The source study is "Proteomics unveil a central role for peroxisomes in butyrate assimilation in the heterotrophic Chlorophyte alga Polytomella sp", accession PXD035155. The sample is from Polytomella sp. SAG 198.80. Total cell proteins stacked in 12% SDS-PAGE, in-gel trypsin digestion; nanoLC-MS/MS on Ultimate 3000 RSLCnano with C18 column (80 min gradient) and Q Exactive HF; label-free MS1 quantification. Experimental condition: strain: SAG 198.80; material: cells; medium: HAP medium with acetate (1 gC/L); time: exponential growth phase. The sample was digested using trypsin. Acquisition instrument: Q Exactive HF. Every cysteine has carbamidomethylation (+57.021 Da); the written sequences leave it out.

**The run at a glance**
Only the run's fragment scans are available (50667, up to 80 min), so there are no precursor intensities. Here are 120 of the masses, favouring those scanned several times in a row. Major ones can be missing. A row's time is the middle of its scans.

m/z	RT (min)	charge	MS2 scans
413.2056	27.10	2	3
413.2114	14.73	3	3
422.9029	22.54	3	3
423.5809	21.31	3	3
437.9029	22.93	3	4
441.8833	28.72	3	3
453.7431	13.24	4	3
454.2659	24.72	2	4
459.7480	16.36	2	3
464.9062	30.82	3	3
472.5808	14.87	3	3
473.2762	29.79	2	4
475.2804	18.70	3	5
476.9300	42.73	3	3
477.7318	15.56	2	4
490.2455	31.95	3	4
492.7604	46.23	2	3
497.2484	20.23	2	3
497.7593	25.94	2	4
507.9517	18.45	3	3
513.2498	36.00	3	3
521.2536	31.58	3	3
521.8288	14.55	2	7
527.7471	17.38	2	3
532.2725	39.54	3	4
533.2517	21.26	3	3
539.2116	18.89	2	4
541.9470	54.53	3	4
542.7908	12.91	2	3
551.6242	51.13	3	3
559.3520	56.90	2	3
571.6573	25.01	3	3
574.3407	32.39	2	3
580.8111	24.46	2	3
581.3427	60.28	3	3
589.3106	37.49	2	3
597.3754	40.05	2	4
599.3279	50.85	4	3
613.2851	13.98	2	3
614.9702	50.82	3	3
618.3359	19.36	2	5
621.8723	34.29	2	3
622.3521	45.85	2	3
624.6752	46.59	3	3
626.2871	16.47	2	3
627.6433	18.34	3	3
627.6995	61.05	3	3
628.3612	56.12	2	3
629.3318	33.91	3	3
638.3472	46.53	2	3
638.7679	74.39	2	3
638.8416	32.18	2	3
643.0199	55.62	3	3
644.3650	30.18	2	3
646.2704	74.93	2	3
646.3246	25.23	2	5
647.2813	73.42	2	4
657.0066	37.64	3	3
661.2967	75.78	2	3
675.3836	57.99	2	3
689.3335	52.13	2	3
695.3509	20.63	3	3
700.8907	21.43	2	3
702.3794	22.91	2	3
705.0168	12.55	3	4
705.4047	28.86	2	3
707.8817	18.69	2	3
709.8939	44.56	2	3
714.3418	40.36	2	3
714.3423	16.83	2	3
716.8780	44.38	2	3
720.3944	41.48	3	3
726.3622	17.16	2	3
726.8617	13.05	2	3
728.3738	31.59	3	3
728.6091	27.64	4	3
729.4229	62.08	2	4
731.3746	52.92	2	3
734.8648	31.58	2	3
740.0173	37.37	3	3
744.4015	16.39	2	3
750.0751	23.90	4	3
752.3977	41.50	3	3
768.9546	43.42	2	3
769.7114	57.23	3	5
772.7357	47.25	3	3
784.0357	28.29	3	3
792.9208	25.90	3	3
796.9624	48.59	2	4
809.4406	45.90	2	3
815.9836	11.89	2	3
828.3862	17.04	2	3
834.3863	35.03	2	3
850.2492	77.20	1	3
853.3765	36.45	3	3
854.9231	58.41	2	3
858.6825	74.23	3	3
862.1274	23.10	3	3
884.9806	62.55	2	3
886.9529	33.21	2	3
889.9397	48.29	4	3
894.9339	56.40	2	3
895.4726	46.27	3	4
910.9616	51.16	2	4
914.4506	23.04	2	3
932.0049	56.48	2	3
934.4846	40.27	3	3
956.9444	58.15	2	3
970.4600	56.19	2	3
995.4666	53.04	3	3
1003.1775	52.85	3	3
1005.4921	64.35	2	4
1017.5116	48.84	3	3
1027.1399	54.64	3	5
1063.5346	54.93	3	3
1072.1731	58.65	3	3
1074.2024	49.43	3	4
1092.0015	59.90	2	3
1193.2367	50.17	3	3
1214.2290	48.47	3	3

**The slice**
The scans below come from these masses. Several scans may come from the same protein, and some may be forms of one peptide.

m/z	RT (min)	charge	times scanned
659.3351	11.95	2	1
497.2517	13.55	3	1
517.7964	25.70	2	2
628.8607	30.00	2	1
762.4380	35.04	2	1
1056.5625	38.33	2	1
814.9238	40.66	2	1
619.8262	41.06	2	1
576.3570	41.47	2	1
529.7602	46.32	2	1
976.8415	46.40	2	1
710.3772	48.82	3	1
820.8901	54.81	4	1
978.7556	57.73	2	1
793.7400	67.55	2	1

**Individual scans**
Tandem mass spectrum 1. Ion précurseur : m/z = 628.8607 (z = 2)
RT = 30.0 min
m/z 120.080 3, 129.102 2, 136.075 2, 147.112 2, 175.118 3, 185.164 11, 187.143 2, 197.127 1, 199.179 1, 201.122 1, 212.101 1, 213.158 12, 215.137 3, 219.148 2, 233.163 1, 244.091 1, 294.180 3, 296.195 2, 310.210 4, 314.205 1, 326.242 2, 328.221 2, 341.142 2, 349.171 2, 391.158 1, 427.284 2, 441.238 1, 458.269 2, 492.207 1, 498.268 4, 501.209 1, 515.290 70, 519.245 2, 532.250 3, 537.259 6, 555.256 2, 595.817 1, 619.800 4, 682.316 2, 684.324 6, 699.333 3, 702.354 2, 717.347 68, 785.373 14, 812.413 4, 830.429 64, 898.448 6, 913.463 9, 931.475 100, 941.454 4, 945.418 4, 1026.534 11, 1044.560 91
Interpretation: VLLTLSDGPSVR 0.99
From: glutamate--tRNA ligase (A6XGW7, Polytomella parva)
Annotated peaks:
ion	m/z
y1	175.118
a2	185.164
int LT-CO	187.143
int LT-H2O	197.127
int LS	201.122
b2	213.158
int LT	215.137
int LLT-H2O	310.210
b3	326.242
int LLT	328.221
b4	427.284
y4-NH3	441.238
y4	458.269
y5-NH3	498.268
y5	515.290
y7-H2O	699.333
y7	717.347
y8-H2O	812.413
y8	830.429
y9-H2O	913.463
y9	931.475
y10	1044.560

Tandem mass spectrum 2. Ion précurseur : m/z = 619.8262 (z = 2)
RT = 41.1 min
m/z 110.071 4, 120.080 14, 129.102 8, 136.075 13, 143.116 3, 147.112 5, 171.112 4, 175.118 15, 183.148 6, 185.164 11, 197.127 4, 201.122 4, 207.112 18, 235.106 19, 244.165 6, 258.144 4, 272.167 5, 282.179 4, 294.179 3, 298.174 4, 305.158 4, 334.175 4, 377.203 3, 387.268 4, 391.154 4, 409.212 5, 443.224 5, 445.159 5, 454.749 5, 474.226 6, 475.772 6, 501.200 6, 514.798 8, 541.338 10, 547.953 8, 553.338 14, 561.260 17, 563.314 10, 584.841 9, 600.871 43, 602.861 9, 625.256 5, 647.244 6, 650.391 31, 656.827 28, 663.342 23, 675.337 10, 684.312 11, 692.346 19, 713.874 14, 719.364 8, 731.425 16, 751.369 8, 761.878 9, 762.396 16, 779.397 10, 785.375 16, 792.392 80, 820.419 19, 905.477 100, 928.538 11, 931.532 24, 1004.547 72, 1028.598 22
Interpretation: SFVIENNLFR 0.65
From: Uncharacterized protein (PPAR00522_LOCUS13405, A0A7S0YII3, Polytomella parva), if the peptide is right
Annotated peaks:
ion	m/z
F immonium	120.080
y1	175.118
a2	207.112
b2	235.106
y2-NH3	305.158
b3	334.175
y6	792.392
y7	905.477
y8	1004.547

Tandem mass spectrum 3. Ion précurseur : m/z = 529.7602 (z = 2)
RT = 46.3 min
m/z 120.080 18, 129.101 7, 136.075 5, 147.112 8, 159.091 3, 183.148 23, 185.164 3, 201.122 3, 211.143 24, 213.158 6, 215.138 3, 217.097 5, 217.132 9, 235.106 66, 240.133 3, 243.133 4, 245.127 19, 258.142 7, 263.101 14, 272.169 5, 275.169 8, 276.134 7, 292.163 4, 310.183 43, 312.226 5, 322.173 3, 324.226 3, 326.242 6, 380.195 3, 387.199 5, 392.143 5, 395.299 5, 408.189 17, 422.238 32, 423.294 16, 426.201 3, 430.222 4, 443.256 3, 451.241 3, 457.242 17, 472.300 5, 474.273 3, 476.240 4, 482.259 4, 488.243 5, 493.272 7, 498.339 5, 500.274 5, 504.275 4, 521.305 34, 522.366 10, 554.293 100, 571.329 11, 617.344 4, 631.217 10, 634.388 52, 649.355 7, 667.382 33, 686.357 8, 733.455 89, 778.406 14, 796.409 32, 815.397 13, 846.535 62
Interpretation: DFELPFYK 0.99
From: Ribosomal protein L2 C-terminal domain-containing protein (PPAR00522_LOCUS12827, A0A7S0V433, Polytomella parva)
Annotated peaks:
ion	m/z
F immonium	120.080
y1-H2O	129.101
Y immonium	136.075
y1	147.112
a2	235.106
b2	263.101
y2-H2O	292.163
b3	392.143
int PFY	408.189
y3	457.242
y4	554.293
y5	667.382
y6-H2O	778.406
y6	796.409

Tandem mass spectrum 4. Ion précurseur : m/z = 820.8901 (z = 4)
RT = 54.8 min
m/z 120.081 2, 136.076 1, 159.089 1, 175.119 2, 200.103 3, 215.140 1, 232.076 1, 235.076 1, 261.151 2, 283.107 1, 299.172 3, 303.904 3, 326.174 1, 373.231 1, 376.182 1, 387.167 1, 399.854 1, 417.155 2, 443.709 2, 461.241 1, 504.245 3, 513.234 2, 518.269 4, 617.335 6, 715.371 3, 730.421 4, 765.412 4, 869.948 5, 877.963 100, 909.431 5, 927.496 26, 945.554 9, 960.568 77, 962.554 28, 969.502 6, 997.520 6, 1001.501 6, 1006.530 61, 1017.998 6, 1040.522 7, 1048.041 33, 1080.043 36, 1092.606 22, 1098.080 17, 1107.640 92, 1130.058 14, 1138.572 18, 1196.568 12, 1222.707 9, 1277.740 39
Interpretation: no reliable match

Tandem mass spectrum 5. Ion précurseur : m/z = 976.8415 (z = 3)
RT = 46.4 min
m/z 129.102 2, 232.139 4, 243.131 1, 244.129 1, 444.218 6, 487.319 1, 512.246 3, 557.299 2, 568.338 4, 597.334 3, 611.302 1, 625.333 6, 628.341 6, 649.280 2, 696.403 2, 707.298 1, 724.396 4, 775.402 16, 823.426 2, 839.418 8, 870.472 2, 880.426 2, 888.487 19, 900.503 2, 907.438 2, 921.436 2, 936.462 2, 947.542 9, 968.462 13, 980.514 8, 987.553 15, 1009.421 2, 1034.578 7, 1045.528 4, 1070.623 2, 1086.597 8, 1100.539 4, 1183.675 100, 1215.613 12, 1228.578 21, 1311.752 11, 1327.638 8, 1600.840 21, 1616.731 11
Interpretation: KGYYIVDEPYVSSDKPVVLFAIPDGR via the M+1 peak 0.99
From: glutamate--tRNA ligase (A6XGW7, Polytomella parva)
Annotated peaks:
ion	m/z
y2	232.139
int DK	244.129
y4	444.218
b4	512.246
y5	557.299
a5	597.334
y6-NH3	611.302
b5	625.333
y6	628.341
int PYVSSD	649.280
a6	696.403
b6	724.396
y7	775.402
b7	839.418
y8-H2O	870.472
y8	888.487
b16++	921.436
b8	968.462
y18++	980.514
y9	987.553
y11	1183.675
b10	1228.578
y12	1311.752
b11	1327.638
y15	1600.840
b14	1616.731

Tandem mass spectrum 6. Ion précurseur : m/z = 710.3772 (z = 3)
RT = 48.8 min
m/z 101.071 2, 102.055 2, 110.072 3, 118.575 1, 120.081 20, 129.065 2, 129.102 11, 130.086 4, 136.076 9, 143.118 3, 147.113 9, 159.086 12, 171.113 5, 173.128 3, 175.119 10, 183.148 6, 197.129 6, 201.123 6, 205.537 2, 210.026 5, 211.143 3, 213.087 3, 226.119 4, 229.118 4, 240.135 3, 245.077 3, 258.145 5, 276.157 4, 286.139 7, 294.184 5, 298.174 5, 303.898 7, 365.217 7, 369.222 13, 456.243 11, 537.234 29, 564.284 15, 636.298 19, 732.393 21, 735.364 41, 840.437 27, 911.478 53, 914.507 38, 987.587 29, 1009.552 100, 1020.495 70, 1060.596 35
Interpretation: DSGKPIIEAVVGEVVVTCEK 0.90
From: Aldehyde dehydrogenase domain-containing protein (PPAR00522_LOCUS9116, A0A7S0UZ41, Polytomella parva)
Annotated peaks:
ion	m/z
E immonium	102.055
y1-H2O	129.102
y1-NH3	130.086
y1	147.113
y2-H2O	258.145
y2	276.157
int VGE	286.139
b9++	456.243
y4	537.234
y5	636.298
y6	735.364
b8	840.437
b9	911.478
y9	1020.495

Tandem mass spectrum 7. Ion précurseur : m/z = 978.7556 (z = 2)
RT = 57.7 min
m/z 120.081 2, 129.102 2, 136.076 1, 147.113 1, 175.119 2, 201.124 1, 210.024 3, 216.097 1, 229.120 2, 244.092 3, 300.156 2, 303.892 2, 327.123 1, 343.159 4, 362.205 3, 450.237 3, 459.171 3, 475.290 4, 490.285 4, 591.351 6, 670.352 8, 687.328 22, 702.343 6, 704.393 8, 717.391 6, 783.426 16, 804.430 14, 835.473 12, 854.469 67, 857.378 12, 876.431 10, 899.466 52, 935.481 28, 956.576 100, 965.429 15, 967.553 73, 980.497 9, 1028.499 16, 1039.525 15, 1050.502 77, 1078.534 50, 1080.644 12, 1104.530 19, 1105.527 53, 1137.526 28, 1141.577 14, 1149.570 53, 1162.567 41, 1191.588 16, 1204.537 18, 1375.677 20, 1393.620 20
Interpretation: no confident match

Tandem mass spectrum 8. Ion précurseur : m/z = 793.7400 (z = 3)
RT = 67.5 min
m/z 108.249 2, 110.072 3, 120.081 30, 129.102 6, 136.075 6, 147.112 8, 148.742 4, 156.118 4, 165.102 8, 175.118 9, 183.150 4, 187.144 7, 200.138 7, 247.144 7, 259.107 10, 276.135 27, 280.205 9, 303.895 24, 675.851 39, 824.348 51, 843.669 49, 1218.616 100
Interpretation: unassigned

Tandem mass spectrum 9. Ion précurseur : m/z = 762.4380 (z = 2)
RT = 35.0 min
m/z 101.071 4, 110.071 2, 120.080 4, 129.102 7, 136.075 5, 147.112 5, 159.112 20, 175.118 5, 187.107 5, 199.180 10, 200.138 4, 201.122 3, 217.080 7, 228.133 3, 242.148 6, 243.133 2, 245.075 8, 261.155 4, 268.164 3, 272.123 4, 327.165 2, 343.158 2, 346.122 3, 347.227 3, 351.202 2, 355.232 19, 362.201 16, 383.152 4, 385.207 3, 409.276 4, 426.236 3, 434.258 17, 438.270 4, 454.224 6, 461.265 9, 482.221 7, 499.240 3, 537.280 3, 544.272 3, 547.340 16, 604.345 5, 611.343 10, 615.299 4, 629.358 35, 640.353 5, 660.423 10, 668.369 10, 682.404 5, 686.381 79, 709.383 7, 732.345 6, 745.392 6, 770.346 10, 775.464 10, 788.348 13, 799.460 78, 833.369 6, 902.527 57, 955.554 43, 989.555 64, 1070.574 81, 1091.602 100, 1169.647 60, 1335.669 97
Interpretation: LLQVDGVLGPAVTNK 0.99
From: Uncharacterized protein (PPAR00522_LOCUS5999, A0A7S0UVK4, Polytomella parva)
Annotated peaks:
ion	m/z
Q immonium	101.071
y1-H2O	129.102
y1	147.112
a2	199.180
int QV-CO	200.138
int VT	201.122
int QV	228.133
int LQ	242.148
y2	261.155
int LGP	268.164
int VDG	272.123
int QVD	343.158
b3	355.232
y3	362.201
int DGVL	385.207
y4	461.265
y6-H2O	611.343
y6	629.358
y13-H2O++	640.353
y7-H2O	668.369
y7	686.381
y8	799.460
y10	955.554
y11	1070.574
y12	1169.647

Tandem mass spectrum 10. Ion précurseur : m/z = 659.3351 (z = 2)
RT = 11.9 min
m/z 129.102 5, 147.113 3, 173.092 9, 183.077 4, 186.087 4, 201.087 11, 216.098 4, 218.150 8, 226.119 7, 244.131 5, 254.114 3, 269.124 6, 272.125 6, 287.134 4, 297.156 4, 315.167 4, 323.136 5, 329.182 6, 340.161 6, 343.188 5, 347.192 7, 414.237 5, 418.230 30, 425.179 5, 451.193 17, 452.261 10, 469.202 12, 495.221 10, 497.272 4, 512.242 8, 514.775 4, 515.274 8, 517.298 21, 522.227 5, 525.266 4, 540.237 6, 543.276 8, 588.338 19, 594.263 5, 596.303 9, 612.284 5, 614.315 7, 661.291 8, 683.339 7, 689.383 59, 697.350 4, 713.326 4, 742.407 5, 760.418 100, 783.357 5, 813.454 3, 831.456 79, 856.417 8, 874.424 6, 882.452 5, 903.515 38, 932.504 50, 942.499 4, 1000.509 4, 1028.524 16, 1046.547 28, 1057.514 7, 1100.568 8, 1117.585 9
Interpretation: EAANTAATAVAEAK 0.99
From: Uncharacterized protein (PPAR00522_LOCUS7321, A0A7S0YDV1, Polytomella parva)
Annotated peaks:
ion	m/z
y1-H2O	129.102
y1	147.113
a2	173.092
b2-H2O	183.077
int AN	186.087
b2	201.087
int NT	216.098
y2	218.150
a3	244.131
b3-H2O	254.114
int ANT-H2O	269.124
b3	272.125
int ANT	287.134
int AATA	315.167
y3-H2O	329.182
y3	347.192
y4	418.230
b5-H2O	469.202
y11-H2O++	514.775
y5	517.298
b6-H2O	540.237
y6	588.338
y7	689.383
y8-H2O	742.407
y8	760.418
b9-H2O	783.357
y9-H2O	813.454
y9	831.456
y10	932.504
y11	1046.547
y12-NH3	1100.568
y12	1117.585

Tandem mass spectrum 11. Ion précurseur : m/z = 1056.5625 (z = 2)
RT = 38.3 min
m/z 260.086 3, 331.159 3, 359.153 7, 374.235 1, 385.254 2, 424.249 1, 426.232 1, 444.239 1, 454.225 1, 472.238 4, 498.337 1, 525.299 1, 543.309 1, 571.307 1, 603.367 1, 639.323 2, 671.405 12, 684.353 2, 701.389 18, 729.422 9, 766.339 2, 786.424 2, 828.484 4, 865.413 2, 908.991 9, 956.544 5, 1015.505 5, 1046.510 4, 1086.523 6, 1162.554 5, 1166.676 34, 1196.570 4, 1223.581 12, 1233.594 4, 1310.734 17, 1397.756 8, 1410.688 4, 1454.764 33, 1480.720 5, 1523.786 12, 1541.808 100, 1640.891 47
Interpretation: SGDVIVSGSGSPIQVGSSLPIR 0.99
From: Ribosomal protein L2 C-terminal domain-containing protein (PPAR00522_LOCUS12827, A0A7S0V433, Polytomella parva)
Annotated peaks:
ion	m/z
b3	260.086
a4	331.159
b4	359.153
y3	385.254
int SPIQ	426.232
a5	444.239
b5-H2O	454.225
b5	472.238
y4	498.337
a6	543.309
b6	571.307
y7	729.422
y8	828.484
y9	956.544
y11	1166.676
y13	1310.734
y14	1397.756
y16	1541.808
y17	1640.891

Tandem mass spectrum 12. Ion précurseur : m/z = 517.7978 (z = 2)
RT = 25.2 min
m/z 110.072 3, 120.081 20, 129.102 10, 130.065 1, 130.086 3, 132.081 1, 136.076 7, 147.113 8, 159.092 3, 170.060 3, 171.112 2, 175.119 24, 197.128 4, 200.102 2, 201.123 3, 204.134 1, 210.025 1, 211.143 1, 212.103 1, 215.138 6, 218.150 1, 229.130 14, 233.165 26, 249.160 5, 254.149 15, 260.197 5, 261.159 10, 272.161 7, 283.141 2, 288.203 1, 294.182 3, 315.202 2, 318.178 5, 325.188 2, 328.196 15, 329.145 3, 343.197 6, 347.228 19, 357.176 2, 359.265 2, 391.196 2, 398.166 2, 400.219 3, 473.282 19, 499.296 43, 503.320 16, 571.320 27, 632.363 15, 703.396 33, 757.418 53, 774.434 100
Interpretation: FLAAEGVSLK 0.99
From: Uncharacterized protein (PPAR00522_LOCUS7321, A0A7S0YDV1, Polytomella parva)
Annotated peaks:
ion	m/z
F immonium	120.081
y1-H2O	129.102
y1-NH3	130.086
y1	147.113
int SL	201.123
a2	233.165
y2	260.197
b2	261.159
int AAEG	329.145
y7-H2O++	343.197
y3	347.228
int AEGV	357.176
y5	503.320
y6	632.363
y7	703.396
y8	774.434

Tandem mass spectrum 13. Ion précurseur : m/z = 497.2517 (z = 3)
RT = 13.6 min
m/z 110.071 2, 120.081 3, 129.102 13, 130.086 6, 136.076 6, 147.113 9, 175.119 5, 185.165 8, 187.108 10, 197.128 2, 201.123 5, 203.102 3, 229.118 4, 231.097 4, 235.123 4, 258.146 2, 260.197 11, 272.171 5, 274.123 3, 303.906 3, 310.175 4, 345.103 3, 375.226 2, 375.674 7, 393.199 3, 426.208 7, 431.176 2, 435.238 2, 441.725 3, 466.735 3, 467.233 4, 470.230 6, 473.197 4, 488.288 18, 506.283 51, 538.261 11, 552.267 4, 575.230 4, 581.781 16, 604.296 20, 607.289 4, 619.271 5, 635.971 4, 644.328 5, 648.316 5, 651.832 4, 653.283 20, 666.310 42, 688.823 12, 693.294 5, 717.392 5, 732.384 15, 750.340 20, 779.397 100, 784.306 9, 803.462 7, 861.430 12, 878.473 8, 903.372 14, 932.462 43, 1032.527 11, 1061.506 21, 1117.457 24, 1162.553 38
Interpretation: IDVTEAEKNDDLK 0.99
From: Aldehyde dehydrogenase domain-containing protein (PPAR00522_LOCUS9116, A0A7S0UZ41, Polytomella parva)
Annotated peaks:
ion	m/z
y1-H2O	129.102
y1-NH3	130.086
y1	147.113
a2	201.123
b2	229.118
y2	260.197
b3-H2O	310.175
int NDD	345.103
y3	375.226
int TEAE	431.176
y8++	466.735
int KNDD	473.197
y10++	581.781
y5	604.296
y12++	688.823
y6	732.384
y7	861.430
y8	932.462
y9	1061.506
y10	1162.553

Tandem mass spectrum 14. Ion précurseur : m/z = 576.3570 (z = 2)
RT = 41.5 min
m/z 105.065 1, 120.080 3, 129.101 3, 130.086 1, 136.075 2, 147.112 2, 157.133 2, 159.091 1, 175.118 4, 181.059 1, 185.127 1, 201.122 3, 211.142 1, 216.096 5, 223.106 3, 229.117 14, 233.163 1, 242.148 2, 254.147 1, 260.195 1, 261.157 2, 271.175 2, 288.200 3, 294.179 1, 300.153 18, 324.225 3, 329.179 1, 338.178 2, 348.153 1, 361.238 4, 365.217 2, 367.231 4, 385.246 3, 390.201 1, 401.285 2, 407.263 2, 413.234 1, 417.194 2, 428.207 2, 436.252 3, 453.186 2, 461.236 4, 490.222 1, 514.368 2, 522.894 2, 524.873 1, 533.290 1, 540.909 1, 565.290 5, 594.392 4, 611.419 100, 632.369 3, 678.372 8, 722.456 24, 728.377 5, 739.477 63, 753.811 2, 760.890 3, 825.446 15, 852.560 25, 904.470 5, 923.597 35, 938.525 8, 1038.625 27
Interpretation: LDAIQPLLLR 0.99
From: THH1/TOM1/TOM3 domain-containing protein (PPAR00522_LOCUS6501, A0A7S0UW46, Polytomella parva)
Annotated peaks:
ion	m/z
int AI-CO	157.133
y1	175.118
int AI	185.127
a2	201.122
int PL	211.142
b2	229.117
int IQ	242.148
y2-NH3	271.175
y2	288.200
b3	300.153
int PLL	324.225
y3	401.285
b4	413.234
y4	514.368
y5-NH3	594.392
y5	611.419
y6-NH3	722.456
y6	739.477
y7	852.560
y8	923.597
y9	1038.625
Apparently also in the isolation window: SQLFIEAFAK, charge 2, m/z 577.31; its peaks: y1 147.112, b2 216.096, b3 329.179, y3 365.217, y4 436.252, y5 565.290, y7 825.446, y8 938.525

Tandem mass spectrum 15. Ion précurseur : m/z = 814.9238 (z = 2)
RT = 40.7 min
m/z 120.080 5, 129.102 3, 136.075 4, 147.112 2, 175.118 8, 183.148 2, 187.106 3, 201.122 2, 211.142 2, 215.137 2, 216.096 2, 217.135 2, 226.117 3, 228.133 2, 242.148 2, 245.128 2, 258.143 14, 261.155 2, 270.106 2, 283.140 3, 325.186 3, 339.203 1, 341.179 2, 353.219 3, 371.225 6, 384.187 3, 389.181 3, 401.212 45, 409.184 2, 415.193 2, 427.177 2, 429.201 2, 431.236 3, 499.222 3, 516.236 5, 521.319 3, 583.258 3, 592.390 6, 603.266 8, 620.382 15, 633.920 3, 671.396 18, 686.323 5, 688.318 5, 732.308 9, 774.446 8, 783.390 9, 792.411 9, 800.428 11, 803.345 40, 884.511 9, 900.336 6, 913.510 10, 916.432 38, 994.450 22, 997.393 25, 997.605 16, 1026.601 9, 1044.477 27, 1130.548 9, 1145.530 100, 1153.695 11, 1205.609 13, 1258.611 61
Interpretation: SVALLTQLAESDPER 0.99
From: Nrap protein domain-containing protein (PPAR00522_LOCUS18406, A0A7S0YT24, Polytomella parva)
Annotated peaks:
ion	m/z
y1	175.118
b2	187.106
int LT	215.137
int QL	242.148
b3	258.143
b4-H2O	353.219
b4	371.225
y3-NH3	384.187
y3	401.212
y4	516.236
y5	603.266
y6	732.308
y7	803.345
y8	916.432
y9	1044.477
y10	1145.530
y11	1258.611

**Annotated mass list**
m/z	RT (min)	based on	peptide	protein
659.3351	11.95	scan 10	EAANTAATAVAEAK	Uncharacterized protein (A0A7S0YDV1)
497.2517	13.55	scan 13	IDVTEAEKNDDLK	Aldehyde dehydrogenase domain-containing protein (A0A7S0UZ41)
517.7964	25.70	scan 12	FLAAEGVSLK	Uncharacterized protein (A0A7S0YDV1)
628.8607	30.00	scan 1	VLLTLSDGPSVR	glutamate--tRNA ligase (A6XGW7)
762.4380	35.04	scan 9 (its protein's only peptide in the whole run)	LLQVDGVLGPAVTNK	Uncharacterized protein (A0A7S0UVK4) (rests on one peptide)
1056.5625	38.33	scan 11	SGDVIVSGSGSPIQVGSSLPIR	Ribosomal protein L2 C-terminal domain-containing protein (A0A7S0V433)
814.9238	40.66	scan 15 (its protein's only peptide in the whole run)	SVALLTQLAESDPER	Nrap protein domain-containing protein (A0A7S0YT24) (rests on one peptide)
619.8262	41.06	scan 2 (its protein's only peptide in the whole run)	SFVIENNLFR (uncertain)	Uncharacterized protein (A0A7S0YII3), if the peptide is right (rests on one peptide)
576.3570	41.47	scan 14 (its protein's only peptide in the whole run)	LDAIQPLLLR	THH1/TOM1/TOM3 domain-containing protein (A0A7S0UW46) (rests on one peptide)
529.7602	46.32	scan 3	DFELPFYK	Ribosomal protein L2 C-terminal domain-containing protein (A0A7S0V433)
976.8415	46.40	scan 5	KGYYIVDEPYVSSDKPVVLFAIPDGR via the M+1 peak	glutamate--tRNA ligase (A6XGW7)
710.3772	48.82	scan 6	DSGKPIIEAVVGEVVVTCEK	Aldehyde dehydrogenase domain-containing protein (A0A7S0UZ41)
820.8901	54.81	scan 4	unknown	-
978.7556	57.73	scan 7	unknown	-
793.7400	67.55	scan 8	unknown	-

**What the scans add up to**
- Scans 1 and 5: 2 peptides of glutamate--tRNA ligase (A6XGW7, Polytomella parva). These scans cover residues 9-20 and 169-194 of its 195 residues.
- Scans 3 and 11: 2 peptides of Ribosomal protein L2 C-terminal domain-containing protein (PPAR00522_LOCUS12827, A0A7S0V433, Polytomella parva). These scans cover residues 171-178 and 188-209 of its 382 residues.
- Scans 6 and 13: 2 peptides of Aldehyde dehydrogenase domain-containing protein (PPAR00522_LOCUS9116, A0A7S0UZ41, Polytomella parva). These scans cover residues 51-63 and 147-166 of its 266 residues.
- Scans 10 and 12: 2 peptides of Uncharacterized protein (PPAR00522_LOCUS7321, A0A7S0YDV1, Polytomella parva). These scans cover residues 272-285 and 487-496 of its 626 residues.